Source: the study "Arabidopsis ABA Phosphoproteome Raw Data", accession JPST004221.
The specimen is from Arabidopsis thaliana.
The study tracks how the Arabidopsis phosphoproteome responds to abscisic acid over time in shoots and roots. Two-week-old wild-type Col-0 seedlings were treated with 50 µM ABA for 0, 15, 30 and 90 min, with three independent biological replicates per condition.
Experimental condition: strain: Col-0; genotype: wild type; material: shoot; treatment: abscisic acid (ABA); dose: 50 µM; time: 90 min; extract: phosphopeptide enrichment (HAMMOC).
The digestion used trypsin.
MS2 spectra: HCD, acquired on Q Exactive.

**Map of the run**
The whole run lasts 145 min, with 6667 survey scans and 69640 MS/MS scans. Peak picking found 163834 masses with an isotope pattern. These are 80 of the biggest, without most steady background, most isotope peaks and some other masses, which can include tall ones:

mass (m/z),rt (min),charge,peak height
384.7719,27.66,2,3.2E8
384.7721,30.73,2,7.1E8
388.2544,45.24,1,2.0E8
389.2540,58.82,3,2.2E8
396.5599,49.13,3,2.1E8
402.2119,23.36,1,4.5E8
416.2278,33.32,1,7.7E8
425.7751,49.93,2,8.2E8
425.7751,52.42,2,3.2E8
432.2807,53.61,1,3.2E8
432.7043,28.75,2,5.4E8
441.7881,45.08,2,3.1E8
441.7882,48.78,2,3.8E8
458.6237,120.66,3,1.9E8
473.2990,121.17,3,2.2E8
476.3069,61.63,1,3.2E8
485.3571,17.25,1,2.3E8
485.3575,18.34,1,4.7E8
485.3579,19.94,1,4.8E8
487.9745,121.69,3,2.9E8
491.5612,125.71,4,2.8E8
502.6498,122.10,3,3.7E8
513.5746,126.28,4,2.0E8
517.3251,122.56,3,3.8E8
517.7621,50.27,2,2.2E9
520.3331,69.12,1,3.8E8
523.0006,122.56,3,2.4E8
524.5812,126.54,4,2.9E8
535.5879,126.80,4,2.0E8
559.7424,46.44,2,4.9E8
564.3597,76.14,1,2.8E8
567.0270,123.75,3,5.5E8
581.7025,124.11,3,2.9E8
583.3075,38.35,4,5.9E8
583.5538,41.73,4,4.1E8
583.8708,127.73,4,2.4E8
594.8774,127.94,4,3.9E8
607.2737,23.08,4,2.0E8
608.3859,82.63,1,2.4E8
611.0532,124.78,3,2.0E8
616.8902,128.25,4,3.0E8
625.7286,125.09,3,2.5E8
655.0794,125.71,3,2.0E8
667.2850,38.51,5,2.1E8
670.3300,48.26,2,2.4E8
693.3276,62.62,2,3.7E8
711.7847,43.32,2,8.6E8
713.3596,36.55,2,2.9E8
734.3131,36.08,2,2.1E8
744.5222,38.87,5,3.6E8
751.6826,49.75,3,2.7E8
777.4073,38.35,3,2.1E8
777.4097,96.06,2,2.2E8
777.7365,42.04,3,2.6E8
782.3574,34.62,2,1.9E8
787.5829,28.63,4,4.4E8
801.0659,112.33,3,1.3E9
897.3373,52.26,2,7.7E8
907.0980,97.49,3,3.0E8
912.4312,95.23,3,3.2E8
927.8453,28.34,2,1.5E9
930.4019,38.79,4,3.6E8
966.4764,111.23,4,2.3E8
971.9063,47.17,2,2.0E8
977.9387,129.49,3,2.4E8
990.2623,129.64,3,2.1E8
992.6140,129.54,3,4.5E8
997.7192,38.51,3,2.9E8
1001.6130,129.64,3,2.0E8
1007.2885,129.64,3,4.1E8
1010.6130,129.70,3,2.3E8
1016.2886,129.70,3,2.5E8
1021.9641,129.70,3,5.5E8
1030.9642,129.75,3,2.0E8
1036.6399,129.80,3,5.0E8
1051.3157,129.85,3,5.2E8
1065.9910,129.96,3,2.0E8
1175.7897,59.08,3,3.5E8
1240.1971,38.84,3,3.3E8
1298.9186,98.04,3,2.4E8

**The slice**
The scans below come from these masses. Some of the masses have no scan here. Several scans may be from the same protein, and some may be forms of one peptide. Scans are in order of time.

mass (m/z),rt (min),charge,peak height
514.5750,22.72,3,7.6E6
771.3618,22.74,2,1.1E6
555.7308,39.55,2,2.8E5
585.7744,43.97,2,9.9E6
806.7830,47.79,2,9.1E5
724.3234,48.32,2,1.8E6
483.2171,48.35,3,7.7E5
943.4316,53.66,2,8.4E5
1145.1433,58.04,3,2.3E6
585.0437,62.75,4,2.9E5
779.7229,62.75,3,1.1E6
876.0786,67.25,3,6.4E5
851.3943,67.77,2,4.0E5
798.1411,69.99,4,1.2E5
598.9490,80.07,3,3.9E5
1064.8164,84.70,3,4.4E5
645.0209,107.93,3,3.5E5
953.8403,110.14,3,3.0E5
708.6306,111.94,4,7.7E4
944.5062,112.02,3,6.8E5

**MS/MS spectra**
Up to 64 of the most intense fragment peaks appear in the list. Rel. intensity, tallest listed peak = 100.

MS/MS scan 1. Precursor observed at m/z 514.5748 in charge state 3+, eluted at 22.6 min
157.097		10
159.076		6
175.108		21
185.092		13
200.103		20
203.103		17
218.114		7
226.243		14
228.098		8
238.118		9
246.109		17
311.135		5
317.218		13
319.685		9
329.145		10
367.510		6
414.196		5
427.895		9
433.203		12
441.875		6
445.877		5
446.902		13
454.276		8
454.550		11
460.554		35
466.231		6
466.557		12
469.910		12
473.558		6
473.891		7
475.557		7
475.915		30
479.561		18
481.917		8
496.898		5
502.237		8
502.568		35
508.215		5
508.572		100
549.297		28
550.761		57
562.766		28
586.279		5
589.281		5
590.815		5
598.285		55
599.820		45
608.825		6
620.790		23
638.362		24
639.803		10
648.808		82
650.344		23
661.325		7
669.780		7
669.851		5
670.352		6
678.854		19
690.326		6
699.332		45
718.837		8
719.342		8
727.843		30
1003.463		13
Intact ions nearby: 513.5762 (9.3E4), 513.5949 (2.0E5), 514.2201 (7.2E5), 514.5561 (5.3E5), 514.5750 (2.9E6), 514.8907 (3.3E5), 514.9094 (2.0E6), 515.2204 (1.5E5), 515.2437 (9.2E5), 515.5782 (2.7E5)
Sequence: SGTTAYRS[Phospho]PSHGLK - 99%
Protein: Uncharacterized protein (At1g24160, A0A654EEG3)
Explained peaks: internal PS-CO (157.097); internal GT (159.076); internal TT-CO (175.108); internal PS (185.092); internal TT (203.103); a3 (218.114); b3-H2O (228.098); b3 (246.109); y3 (317.218); y6++ (319.685); b4-H2O (329.145); y4 (454.276); y12+++ (466.557); p-H3PO4+++ (481.917); p-H2O+++ (508.572); y10-H3PO4++ (549.297); y9++ (562.766); y10-H2O++ (589.281); y10++ (598.285); y11-H3PO4++ (599.820); y6 (638.362); y11-H2O++ (639.803); y11++ (648.808); y12-H3PO4++ (650.344); y13-H3PO4++ (678.854); y12-H2O++ (690.326); y12++ (699.332); y13-H2O++ (718.837); b7-H2O (719.342); y13++ (727.843)

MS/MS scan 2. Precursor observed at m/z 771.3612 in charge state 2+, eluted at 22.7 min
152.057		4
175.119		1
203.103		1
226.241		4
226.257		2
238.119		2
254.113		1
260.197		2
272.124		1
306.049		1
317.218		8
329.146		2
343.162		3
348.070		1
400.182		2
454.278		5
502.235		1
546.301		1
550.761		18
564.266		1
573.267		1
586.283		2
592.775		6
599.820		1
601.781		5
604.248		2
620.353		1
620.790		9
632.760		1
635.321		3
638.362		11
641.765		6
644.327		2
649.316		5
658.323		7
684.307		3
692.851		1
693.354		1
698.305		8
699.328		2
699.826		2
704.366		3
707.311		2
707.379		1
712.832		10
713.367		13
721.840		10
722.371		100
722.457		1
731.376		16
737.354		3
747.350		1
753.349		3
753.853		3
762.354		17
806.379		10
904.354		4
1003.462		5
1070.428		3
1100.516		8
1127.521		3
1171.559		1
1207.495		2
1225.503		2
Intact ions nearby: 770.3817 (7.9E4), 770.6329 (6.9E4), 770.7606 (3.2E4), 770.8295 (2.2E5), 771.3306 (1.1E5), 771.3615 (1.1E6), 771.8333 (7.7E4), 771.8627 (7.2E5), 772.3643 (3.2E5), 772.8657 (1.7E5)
Same neutral mass as scan 1, at another charge and at about the same time. Shared peaks include that scan's y3, y4, y6 and y12++.
Sequence: SGTTAYRS[Phospho]PSHGLK - 95%
Protein: Uncharacterized protein (At1g24160, A0A654EEG3)
Explained peaks: internal TT (203.103); y2 (260.197); y3 (317.218); b4-H2O (329.146); b5-H2O (400.182); y4 (454.278); b11-H3PO4++ (564.266); b12-H3PO4++ (592.775); y11-H3PO4++ (599.820); b11-H2O++ (604.248); y6-H2O (620.353); b12-H2O++ (632.760); y6 (638.362); b12++ (641.765); b13-H3PO4++ (649.316); b13++ (698.305); y12++ (699.328); y12++ isotope (699.826); y7-H3PO4 (707.379); p-H3PO4++ (722.371); b7 (737.354); p-H2O++ (762.354); b8-H3PO4 (806.379); b8 (904.354); b10-H2O (1070.428); b11-H3PO4 (1127.521); b11-H2O (1207.495); b11 (1225.503)

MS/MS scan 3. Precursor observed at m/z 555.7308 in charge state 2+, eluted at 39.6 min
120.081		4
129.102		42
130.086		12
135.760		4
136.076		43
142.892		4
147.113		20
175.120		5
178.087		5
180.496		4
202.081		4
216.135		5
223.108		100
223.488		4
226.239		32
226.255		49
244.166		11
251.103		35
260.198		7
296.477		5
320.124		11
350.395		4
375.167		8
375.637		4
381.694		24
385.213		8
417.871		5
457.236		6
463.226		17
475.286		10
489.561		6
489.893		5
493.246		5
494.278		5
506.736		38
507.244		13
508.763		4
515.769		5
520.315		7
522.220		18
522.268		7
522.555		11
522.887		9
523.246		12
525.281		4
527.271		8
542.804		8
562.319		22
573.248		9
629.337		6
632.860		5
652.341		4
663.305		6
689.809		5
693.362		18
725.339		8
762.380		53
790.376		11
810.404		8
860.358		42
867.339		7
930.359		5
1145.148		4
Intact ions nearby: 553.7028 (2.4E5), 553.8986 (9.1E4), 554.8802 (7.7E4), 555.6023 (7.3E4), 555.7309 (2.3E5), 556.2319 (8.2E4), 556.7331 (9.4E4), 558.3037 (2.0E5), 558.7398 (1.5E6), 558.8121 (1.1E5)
Sequence: SYS[Phospho]MSSQIK - 99%
Protein: ARO3 (At4g36030, A0A178UVG5)
Explained peaks: y1-H2O (129.102); y1-NH3 (130.086); immonium Y (136.076); y1 (147.113); a2 (223.108); b2 (251.103); y2 (260.198); b3-H3PO4 (320.124); y7-H3PO4++ (381.694); y8-H3PO4++ (463.226); y4 (475.286); y5 (562.319); y6 (693.362); y7-H3PO4 (762.380); y7 (860.358)

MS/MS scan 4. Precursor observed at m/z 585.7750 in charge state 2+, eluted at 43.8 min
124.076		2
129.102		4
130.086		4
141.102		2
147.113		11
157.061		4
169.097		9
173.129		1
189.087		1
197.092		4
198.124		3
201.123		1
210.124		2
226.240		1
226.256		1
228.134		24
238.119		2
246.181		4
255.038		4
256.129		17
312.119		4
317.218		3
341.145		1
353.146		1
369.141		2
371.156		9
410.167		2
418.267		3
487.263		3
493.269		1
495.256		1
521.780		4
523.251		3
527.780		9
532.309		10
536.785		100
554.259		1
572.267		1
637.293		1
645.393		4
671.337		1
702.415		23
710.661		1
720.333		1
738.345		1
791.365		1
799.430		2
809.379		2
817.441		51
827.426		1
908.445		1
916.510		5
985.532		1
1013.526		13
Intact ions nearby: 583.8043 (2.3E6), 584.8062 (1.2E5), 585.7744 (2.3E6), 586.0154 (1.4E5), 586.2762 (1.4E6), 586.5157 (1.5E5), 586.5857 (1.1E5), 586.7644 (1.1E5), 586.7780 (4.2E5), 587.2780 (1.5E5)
Sequence: SS[Phospho]VDGLNTAVK - 80% or S[Phospho]SVDGLNTAVK - 15%
Localization is not certain.
Protein: Uncharacterized protein (At1g24160, A0A654EEG3)
Explained peaks (first sequence): y1-H2O (129.102); y1-NH3 (130.086); y1 (147.113); b2-H3PO4 (157.061); internal LN (228.134); y2 (246.181); b2 (255.038); b3-H3PO4 (256.129); y3 (317.218); b4-H3PO4 (371.156); y4 (418.267); y10-H3PO4++ (493.269); y5 (532.309); p-H3PO4++ (536.785); y6 (645.393); y7 (702.415); y8-H2O (799.430); y8 (817.441); y9 (916.510); y10-H3PO4 (985.532)

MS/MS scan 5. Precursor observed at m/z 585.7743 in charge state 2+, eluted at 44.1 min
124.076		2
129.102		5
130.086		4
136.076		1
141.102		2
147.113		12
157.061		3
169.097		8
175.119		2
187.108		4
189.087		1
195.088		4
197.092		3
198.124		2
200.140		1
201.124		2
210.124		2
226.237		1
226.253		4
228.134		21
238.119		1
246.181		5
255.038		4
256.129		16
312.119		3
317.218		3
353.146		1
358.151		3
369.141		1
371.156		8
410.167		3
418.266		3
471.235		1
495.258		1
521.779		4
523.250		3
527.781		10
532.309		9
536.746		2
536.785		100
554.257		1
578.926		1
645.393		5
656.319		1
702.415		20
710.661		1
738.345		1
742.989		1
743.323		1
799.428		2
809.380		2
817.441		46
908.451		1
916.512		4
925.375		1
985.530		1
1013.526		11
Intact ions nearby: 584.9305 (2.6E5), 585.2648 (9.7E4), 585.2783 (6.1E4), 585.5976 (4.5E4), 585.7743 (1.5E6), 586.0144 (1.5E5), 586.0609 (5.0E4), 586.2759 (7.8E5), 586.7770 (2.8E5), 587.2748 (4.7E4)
Sequence: S[Phospho]SVDGLNTAVK - 55% or SS[Phospho]VDGLNTAVK - 45%
Localization is not certain.
Protein: Uncharacterized protein (At1g24160, A0A654EEG3)
Explained peaks (first sequence): y1-H2O (129.102); y1-NH3 (130.086); y1 (147.113); b2-H3PO4 (157.061); internal SV-H2O (169.097); internal SV (187.108); internal LN-CO (200.140); internal LN (228.134); y2 (246.181); b2 (255.038); b3-H3PO4 (256.129); y3 (317.218); b4-H3PO4 (371.156); y4 (418.266); y5 (532.309); p-H3PO4++ (536.785); y6 (645.393); y7 (702.415); y8-H2O (799.428); y8 (817.441); y9 (916.512); b9 (925.375); y10-H2O (985.530)

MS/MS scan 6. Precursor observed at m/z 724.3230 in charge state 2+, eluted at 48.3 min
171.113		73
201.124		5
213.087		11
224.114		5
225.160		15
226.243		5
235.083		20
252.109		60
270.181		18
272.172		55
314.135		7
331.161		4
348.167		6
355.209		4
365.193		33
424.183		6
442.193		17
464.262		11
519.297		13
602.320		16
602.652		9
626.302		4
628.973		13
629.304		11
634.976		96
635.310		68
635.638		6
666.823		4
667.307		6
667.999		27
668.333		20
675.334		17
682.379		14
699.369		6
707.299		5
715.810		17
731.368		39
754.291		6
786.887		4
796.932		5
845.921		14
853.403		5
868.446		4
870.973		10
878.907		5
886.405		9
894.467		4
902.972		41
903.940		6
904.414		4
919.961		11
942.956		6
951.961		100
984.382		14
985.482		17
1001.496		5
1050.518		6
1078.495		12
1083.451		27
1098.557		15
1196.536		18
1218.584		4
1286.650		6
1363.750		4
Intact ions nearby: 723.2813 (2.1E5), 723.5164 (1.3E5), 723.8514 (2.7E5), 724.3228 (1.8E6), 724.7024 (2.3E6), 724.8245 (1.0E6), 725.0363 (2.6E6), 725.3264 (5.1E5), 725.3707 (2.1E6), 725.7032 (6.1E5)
Sequence: NHIVTEWDT[Phospho]PR - 98%
Protein: Glycolate oxidase 2 (GLO2, Q9LRS0)
Explained peaks: a2 (224.114); b2-NH3 (235.083); b2 (252.109); y2 (272.172); b3-NH3 (348.167); y3-H3PO4 (355.209); b3 (365.193); b4 (464.262); y10++ (667.307); p-H3PO4++ (675.334); p-NH3++ (715.810); y5 (754.291); y7-H3PO4 (886.405); y7 (984.382); y8-H3PO4 (985.482); b9-H3PO4 (1078.495); y8 (1083.451); y9-H3PO4 (1098.557); y9 (1196.536)

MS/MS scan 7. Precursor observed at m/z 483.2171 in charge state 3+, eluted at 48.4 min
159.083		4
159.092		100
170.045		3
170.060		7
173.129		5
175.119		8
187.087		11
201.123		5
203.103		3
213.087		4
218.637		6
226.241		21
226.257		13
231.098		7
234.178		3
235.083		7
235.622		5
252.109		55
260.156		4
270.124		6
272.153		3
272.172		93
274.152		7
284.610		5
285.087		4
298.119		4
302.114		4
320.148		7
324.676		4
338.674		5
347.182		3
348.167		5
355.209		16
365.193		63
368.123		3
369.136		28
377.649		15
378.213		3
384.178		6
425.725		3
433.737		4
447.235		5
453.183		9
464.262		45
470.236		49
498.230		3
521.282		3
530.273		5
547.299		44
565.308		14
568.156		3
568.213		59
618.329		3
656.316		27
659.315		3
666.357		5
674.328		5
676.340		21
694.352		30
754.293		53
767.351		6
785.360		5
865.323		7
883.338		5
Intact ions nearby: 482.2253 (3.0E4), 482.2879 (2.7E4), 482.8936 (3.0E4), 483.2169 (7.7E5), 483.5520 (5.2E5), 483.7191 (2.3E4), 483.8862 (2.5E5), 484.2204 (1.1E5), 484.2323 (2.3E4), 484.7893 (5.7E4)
The same neutral mass as scan 6, in a different charge state and at about the same time. Shared peaks include scan 6's b2, b3, b4, y2 and y5.
Sequence: NHIVTEWDT[Phospho]PR - 99%
Protein: Glycolate oxidase 2 (GLO2, Q9LRS0)
Explained peaks: immonium W (159.092); internal VT-CO (173.129); y1 (175.119); internal VT (201.123); internal TE-CO (203.103); internal TE-H2O (213.087); internal TE (231.098); b2-NH3 (235.083); y4-H3PO4++ (235.622); b2 (252.109); y2 (272.172); b5-H2O++ (274.152); y4++ (284.610); internal WD (302.114); b6-H2O++ (338.674); b3-H2O (347.182); b3-NH3 (348.167); y3-H3PO4 (355.209); b3 (365.193); y5-NH3++ (369.136); y5++ (377.649); b4-NH3 (447.235); y3 (453.183); b4 (464.262); y4-H3PO4 (470.236); b8++ (498.230); b5-H2O (547.299); b5 (565.308); y4 (568.213); y5-H3PO4 (656.316); a6 (666.357); b6-H2O (676.340); b6 (694.352); y5 (754.293); y6-H3PO4 (785.360); y6-H2O (865.323); y6 (883.338)

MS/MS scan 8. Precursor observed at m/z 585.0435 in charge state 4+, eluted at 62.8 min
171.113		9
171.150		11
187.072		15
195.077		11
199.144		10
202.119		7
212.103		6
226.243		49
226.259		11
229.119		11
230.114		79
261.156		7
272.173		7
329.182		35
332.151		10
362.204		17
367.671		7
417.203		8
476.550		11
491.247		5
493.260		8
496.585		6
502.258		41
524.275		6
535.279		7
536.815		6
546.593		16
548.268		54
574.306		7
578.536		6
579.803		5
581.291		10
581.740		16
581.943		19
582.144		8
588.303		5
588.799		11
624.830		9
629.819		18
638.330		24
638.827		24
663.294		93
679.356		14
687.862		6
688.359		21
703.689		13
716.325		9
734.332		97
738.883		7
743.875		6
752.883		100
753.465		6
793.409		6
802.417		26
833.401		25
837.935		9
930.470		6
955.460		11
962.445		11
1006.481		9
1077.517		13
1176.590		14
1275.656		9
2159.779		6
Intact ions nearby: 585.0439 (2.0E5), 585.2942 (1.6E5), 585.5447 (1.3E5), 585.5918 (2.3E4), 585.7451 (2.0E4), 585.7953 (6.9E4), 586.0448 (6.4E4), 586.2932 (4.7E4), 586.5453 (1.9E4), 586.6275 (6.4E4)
Sequence: TQVVAGTMHHLTVEVADGETNK - 99%
Protein: Cysteine proteinase inhibitor 1 (CYS1, Q945Q1)
Explained peaks: internal VA (171.113); internal VV-CO (171.150); internal AD (187.072); internal VV (199.144); a2 (202.119); b2-H2O (212.103); internal VE (229.119); b2 (230.114); y2 (261.156); b3 (329.182); y6++ (332.151); y3 (362.204); y7++ (367.671); y8++ (417.203); y4 (491.247); b14+++ (502.258); b15+++ (535.279); y5 (548.268); b11++ (588.303); b12-H2O++ (629.819); y12++ (638.330); b12++ (638.827); y6 (663.294); b13-H2O++ (679.356); b13++ (688.359); y7-H2O (716.325); y7 (734.332); b14-H2O++ (743.875); b14++ (752.883); b15-H2O++ (793.409); b15++ (802.417); y8 (833.401); b16++ (837.935); y18++ (955.460); y9 (962.445)

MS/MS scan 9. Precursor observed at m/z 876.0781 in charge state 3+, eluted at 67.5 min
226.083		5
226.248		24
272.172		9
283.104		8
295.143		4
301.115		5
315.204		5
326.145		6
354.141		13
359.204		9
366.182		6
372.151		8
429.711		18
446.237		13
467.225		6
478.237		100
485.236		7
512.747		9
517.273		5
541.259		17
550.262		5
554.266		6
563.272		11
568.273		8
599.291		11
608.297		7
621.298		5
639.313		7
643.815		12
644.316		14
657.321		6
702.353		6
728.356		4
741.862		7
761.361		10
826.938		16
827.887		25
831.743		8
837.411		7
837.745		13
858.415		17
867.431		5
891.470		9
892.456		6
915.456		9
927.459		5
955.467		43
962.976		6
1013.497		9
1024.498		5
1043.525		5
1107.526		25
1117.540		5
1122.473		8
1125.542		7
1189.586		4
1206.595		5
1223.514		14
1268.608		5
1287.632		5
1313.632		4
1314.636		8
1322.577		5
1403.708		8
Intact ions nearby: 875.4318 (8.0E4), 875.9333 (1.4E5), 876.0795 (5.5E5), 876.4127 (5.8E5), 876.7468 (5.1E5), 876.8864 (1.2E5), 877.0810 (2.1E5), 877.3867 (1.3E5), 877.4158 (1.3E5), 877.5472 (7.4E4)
Sequence: ENGALTAATTTTTAVTS[Phospho]PPPM[Oxidation]ASSPR - 99%
Protein: UDP-N-acetylglucosamine diphosphorylase 1 (GLCNAC1PUT1, Q940S3)
Explained peaks: b2-H2O (226.083); y2 (272.172); b3-H2O (283.104); b3 (301.115); b4-H2O (354.141); y3 (359.204); b4 (372.151); y8++ (429.711); y4 (446.237); b5-H2O (467.225); y9++ (478.237); b5 (485.236); y10-H3PO4++ (512.747); y5 (517.273); y11-H3PO4++ (563.272); b6-H2O (568.273); b7-H2O (639.313); b7 (657.321); b8 (728.356); y7 (761.361); y8 (858.415); y9-CH4SO (891.470); y9 (955.467); b11-H2O (1013.497); y10-H3PO4 (1024.498); y10 (1122.473); y11-H3PO4 (1125.542); y11 (1223.514); y12 (1322.577); b15 (1403.708)

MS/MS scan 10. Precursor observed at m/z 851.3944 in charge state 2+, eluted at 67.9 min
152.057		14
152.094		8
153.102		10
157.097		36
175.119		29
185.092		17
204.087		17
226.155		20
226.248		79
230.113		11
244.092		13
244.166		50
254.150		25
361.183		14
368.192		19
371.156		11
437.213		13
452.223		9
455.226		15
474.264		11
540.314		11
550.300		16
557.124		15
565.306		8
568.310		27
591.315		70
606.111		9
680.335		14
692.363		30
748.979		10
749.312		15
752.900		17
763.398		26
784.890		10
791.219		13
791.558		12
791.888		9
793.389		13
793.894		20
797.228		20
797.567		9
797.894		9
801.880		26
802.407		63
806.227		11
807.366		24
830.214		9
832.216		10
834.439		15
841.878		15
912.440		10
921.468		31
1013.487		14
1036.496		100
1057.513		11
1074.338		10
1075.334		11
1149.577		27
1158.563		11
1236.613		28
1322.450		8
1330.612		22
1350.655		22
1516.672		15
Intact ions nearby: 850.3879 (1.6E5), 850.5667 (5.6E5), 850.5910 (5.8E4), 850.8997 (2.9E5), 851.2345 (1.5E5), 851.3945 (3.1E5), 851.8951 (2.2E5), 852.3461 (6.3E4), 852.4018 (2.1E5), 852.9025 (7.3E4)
Sequence: AS[Phospho]INSIDSAATPSYPK - 99%
Protein: ACT domain-containing protein ACR12 (ACR12, Q9LZ23)
Explained peaks: internal PS-CO (157.097); internal PS (185.092); y2-H2O (226.155); internal SAA (230.113); y2 (244.166); b3-H3PO4 (254.150); b4-H3PO4 (368.192); b5-H3PO4 (455.226); b6-H3PO4 (568.310); y5 (591.315); y6 (692.363); y7 (763.398); p-H3PO4++ (802.407); y15-NH3++ (807.366); y8 (834.439); b10-H3PO4 (912.440); y9 (921.468); b11-H3PO4 (1013.487); y10 (1036.496); y11 (1149.577); y12 (1236.613); y13 (1350.655)

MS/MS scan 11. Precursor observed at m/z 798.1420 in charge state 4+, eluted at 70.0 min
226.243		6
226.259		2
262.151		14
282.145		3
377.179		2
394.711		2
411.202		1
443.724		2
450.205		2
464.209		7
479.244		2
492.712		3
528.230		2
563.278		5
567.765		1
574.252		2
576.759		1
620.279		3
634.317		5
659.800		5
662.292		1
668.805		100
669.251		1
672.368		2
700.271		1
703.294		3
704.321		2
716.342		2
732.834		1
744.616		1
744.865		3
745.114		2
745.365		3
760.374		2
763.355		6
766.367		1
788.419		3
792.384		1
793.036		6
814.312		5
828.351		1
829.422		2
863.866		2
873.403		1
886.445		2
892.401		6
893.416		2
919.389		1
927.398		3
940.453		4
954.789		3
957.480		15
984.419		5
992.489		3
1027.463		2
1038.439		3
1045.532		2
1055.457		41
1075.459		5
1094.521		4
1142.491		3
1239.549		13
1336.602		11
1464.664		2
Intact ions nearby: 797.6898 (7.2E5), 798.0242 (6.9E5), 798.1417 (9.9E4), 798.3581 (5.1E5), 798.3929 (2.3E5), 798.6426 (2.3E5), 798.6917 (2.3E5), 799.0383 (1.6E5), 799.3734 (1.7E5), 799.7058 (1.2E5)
Sequence: MGLVDAIEGVQFSRMSLIPSC[Carbamidomethyl]DYTPFPR isolated at M+3 - 50%
Protein: Domain X domain-containing protein (C24_LOCUS2953, A0A5S9WD67), if the peptide is right
Explained peaks: y8++ (528.230); y10++ (620.279); b8 (829.422); b9 (886.445); y8-NH3 (1038.439); y8 (1055.457); y9 (1142.491); y10 (1239.549)

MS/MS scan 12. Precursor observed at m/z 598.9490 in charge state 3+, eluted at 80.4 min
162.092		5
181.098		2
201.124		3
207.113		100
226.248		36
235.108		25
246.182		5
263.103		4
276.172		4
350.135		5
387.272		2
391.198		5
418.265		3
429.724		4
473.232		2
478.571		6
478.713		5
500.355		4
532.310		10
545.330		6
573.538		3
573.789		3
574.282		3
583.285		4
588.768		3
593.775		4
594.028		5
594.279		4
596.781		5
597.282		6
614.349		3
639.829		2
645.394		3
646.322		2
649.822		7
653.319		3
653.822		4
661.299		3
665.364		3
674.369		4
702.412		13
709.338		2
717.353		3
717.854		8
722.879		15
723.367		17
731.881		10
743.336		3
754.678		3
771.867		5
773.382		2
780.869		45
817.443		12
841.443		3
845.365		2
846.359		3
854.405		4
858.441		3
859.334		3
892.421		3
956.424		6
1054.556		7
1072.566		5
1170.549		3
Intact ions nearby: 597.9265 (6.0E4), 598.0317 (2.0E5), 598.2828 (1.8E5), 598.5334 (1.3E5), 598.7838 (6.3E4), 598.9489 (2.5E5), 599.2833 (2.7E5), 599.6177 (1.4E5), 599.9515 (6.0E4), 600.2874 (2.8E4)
Sequence: SFDFKSS[Phospho]VDGLNTAVK - 65% or SFDFKS[Phospho]SVDGLNTAVK - 30%
Localization is not certain.
Protein: Uncharacterized protein (At1g24160, A0A654EEG3)
Explained peaks (first sequence): y4-NH3++ (201.124); a2 (207.113); b2 (235.108); y2 (246.182); internal FD (263.103); internal FK (276.172); b3 (350.135); internal DFK (391.198); y4 (418.265); y5 (532.310); b11-H3PO4++ (583.285); y6 (645.394); y12++ (649.822); y13-H3PO4++ (674.369); y7 (702.412); y14-H3PO4++ (731.881); y14-H2O++ (771.867); y14++ (780.869); y8 (817.443); y15++ (854.405); y11-H3PO4 (1072.566); y11 (1170.549)

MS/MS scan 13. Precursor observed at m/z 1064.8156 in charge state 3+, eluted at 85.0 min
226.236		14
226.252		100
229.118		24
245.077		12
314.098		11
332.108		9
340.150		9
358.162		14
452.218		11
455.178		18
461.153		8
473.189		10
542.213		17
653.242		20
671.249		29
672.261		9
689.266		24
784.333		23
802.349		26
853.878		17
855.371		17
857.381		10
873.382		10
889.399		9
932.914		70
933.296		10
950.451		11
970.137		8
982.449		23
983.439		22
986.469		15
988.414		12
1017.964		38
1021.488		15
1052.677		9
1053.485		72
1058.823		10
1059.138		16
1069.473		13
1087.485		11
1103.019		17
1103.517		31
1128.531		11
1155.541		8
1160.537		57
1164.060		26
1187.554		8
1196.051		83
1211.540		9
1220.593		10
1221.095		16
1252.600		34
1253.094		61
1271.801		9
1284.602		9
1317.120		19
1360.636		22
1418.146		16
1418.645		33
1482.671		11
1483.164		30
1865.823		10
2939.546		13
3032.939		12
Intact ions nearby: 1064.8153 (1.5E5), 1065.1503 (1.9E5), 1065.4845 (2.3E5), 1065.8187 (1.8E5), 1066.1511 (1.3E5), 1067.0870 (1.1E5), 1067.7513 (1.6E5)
Sequence: EVEDSELADVAAVSAGNNHEVGSM[Oxidation]IAEAM[Oxidation]SK - 99%
Protein: Chaperonin 60 subunit beta 2, chloroplastic (CPN60B2, Q9LJE4)
Explained peaks: b2 (229.118); internal ED (245.077); internal EDS-H2O (314.098); internal EDS (332.108); b3-H2O (340.150); b3 (358.162); y4 (452.218); b4-H2O (455.178); internal EDSE (461.153); b4 (473.189); b5-H2O (542.213); b6-H2O (671.249); b6 (689.266); b7-H2O (784.333); b7 (802.349); y16++ (853.878); b8-H2O (855.371); b8 (873.382); y17++ (889.399); y18++ (932.914); y19-CH4SO++ (950.451); y19++ (982.449); b9 (988.414); y20++ (1017.964); y21-CH4SO++ (1021.488); y21++ (1053.485); p-H2O+++ (1058.823); p-NH3+++ (1059.138); b10-H2O (1069.473); b10 (1087.485); y22++ (1103.019); y22++ isotope (1103.517); y23-CH4SO++ (1128.531); y11 (1155.541); y23++ (1160.537); y24-CH4SO++ (1164.060); y24++ (1196.051); b12-H2O (1211.540); y12-CH4SO (1220.593); y25++ (1252.600); y25++ isotope (1253.094); y26++ (1317.120); y27++ (1360.636); y28++ (1418.146); y28++ isotope (1418.645); y29++ (1482.671); y29++ isotope (1483.164)

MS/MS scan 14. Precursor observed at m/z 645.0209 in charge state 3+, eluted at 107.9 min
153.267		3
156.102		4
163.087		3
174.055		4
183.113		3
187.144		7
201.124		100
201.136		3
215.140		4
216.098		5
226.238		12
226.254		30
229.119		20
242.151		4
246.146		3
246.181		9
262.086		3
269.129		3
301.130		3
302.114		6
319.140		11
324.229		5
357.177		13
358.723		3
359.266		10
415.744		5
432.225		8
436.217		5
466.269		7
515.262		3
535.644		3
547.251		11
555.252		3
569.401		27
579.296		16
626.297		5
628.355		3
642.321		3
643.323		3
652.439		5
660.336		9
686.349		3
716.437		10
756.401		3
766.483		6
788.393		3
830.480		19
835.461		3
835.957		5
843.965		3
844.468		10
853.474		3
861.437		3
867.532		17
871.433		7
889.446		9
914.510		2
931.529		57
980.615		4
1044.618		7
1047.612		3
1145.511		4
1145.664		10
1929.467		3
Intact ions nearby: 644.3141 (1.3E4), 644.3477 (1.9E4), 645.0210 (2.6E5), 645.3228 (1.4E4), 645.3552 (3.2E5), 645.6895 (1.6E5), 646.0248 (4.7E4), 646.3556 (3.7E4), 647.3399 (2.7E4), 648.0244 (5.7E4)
Sequence: DIQW[Trp->Kynurenin]LQTITNM[Oxidation]PILVK - 90%
Protein: Glycolate oxidase 2 (GLO2, Q9LRS0)
Explained peaks: internal TI-CO (187.144); a2 (201.124); internal TI (215.140); internal TN (216.098); b2 (229.119); internal IQ (242.151); y2 (246.181); internal NM[Oxidation] (262.086); internal QW[Trp->Kynurenin] (319.140); internal PIL (324.229); b3 (357.177); y6++ (358.723); y3 (359.266); y7++ (415.744); internal IQW[Trp->Kynurenin] (432.225); y8++ (466.269); b4 (547.251); y5 (569.401); y11-H2O++ (628.355); b5-H2O (642.321); y6-CH4SO (652.439); b5 (660.336); y6 (716.437); y7-CH4SO (766.483); b6 (788.393); y7 (830.480); y14-H2O++ (843.965); y14-NH3++ (844.468); y8-CH4SO (867.532); b7-H2O (871.433); b7 (889.446); y8-NH3 (914.510); y8 (931.529); y9-CH4SO (980.615); y9 (1044.618); y10 (1145.664)

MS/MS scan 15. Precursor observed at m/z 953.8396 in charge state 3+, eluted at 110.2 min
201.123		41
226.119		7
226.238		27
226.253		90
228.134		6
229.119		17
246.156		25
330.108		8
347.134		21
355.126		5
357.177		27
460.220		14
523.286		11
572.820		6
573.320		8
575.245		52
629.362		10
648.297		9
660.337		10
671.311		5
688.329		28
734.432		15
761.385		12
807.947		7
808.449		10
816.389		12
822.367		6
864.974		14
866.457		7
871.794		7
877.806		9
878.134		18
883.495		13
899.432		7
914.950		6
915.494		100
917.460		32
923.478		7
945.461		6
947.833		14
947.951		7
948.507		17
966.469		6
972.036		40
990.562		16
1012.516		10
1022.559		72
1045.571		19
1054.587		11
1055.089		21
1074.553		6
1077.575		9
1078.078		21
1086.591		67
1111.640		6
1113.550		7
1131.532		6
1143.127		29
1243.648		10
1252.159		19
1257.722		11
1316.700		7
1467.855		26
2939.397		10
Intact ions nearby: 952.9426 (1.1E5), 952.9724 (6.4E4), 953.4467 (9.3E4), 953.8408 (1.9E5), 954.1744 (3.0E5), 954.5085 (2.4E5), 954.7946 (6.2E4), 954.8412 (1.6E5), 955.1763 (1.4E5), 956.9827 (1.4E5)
Sequence: DIQW[Dioxidation]LQTITNM[Oxidation]PILVKGVLTGEDAR - 90%
Protein: Glycolate oxidase 2 (GLO2, Q9LRS0)
Explained peaks: a2 (201.123); b2 (229.119); y2 (246.156); internal QW[Dioxidation] (347.134); b3 (357.177); internal IQW[Dioxidation] (460.220); y10++ (523.286); y11++ (572.820); b4 (575.245); y12++ (629.362); y6 (648.297); a5 (660.337); b5-NH3 (671.311); b5 (688.329); y14++ (734.432); y7 (761.385); y15++ (807.947); y15++ isotope (808.449); b6 (816.389); y16++ (864.974); y17-CH4SO++ (883.495); b7-H2O (899.432); y17++ (915.494); y9 (917.460); p-H2O+++ (947.833); y19-CH4SO++ (990.562); b8-H2O (1012.516); y19++ (1022.559); y10 (1045.571); y20-CH4SO++ (1054.587); y20-CH4SO++ isotope (1055.089); y20-H2O++ (1077.575); y20-NH3++ (1078.078); y20++ (1086.591); b9-H2O (1113.550); y21++ (1143.127); y22-NH3++ (1243.648); y22++ (1252.159); y12 (1257.722); y14 (1467.855)

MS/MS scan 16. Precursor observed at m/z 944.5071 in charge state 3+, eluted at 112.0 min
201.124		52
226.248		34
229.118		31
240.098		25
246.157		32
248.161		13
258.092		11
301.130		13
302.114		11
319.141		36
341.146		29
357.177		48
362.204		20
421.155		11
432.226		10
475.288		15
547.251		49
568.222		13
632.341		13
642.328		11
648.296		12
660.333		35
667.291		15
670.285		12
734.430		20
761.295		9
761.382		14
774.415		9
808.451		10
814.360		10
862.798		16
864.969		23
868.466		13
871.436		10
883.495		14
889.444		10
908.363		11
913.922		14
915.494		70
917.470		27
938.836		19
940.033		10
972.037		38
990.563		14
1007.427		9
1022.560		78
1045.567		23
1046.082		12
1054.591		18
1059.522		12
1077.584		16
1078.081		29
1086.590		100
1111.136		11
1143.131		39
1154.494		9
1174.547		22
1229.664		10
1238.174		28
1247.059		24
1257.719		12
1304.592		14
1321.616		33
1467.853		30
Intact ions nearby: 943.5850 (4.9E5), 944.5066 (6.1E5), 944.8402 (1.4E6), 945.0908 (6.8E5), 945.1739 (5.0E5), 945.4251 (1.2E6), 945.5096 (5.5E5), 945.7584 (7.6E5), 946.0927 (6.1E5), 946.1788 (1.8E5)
Against scan 14, this peptide measures about 898.46 Da heavier. The peaks in common include that scan's b2, b3, b4, b5 and b7. Shifted by that mass, divided by the ion's charge: that scan's y3 to 1257.719 (y12 here), y5 to 1467.853 (y14 here), y7++ to 864.969 (y16++ here), y8++ to 915.494 (y17++ here).
Sequence: DIQW[Trp->Kynurenin]LQTITNM[Oxidation]PILVKGVLTGEDAR - 90%
Protein: Glycolate oxidase 2 (GLO2, Q9LRS0)
Explained peaks: a2 (201.124); b2 (229.118); y2 (246.157); internal QW[Trp->Kynurenin] (319.141); b3 (357.177); internal IQW[Trp->Kynurenin] (432.226); b4 (547.251); a5 (632.341); b5-H2O (642.328); y6 (648.296); b5 (660.333); y14++ (734.430); y7 (761.382); y16++ (864.969); y23+++ (868.466); b7-H2O (871.436); y17-CH4SO++ (883.495); b7 (889.444); y17++ (915.494); y9 (917.470); p-NH3+++ (938.836); y18-CH4SO++ (940.033); y18++ (972.037); y19-CH4SO++ (990.563); y19++ (1022.560); y10 (1045.567); y20-CH4SO++ (1054.591); y20-H2O++ (1077.584); y20-NH3++ (1078.081); y20++ (1086.590); b20++ (1143.131); y22-NH3++ (1229.664); y22++ (1238.174); y12 (1257.719); y14 (1467.853)

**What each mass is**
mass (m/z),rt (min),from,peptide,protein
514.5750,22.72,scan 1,SGTTAYRS[Phospho]PSHGLK,Uncharacterized protein (A0A654EEG3)
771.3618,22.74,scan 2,SGTTAYRS[Phospho]PSHGLK,Uncharacterized protein (A0A654EEG3)
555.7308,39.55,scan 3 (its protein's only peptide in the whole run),SYS[Phospho]MSSQIK,ARO3 (A0A178UVG5) (rests on one peptide)
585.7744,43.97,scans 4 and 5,SS[Phospho]VDGLNTAVK (site uncertain),Uncharacterized protein (A0A654EEG3)
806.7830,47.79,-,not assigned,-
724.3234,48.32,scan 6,NHIVTEWDT[Phospho]PR,GLO2
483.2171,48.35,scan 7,NHIVTEWDT[Phospho]PR,GLO2
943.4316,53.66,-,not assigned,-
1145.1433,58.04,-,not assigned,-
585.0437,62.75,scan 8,TQVVAGTMHHLTVEVADGETNK,CYS1
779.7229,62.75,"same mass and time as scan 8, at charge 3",TQVVAGTMHHLTVEVADGETNK,CYS1
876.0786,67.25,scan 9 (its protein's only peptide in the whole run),ENGALTAATTTTTAVTS[Phospho]PPPM[Oxidation]ASSPR,GLCNAC1PUT1 (rests on one peptide)
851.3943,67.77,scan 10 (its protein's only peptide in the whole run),AS[Phospho]INSIDSAATPSYPK,ACR12 (rests on one peptide)
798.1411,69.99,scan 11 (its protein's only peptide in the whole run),MGLVDAIEGVQFSRMSLIPSC[Carbamidomethyl]DYTPFPR isolated at M+3 (uncertain),"Domain X domain-containing protein (A0A5S9WD67), if the peptide is right (rests on one peptide)"
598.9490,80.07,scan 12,SFDFKSS[Phospho]VDGLNTAVK (site uncertain),Uncharacterized protein (A0A654EEG3)
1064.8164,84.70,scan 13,EVEDSELADVAAVSAGNNHEVGSM[Oxidation]IAEAM[Oxidation]SK,CPN60B2
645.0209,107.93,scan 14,DIQW[Trp->Kynurenin]LQTITNM[Oxidation]PILVK,GLO2
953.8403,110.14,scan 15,DIQW[Dioxidation]LQTITNM[Oxidation]PILVKGVLTGEDAR,GLO2
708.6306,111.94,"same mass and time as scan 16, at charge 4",DIQW[Trp->Kynurenin]LQTITNM[Oxidation]PILVKGVLTGEDAR,GLO2
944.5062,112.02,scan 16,DIQW[Trp->Kynurenin]LQTITNM[Oxidation]PILVKGVLTGEDAR,GLO2

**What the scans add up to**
- Scans 1, 2, 4, 5 and 12: 3 peptides of Uncharacterized protein (At1g24160, A0A654EEG3). These scans cover residues 412-427 and 459-472 of its 540 residues.
- Scans 6, 7, 14, 15 and 16: 3 peptides of Glycolate oxidase 2 (GLO2, Q9LRS0). These scans cover residues 215-239 and 352-362 of its 367 residues.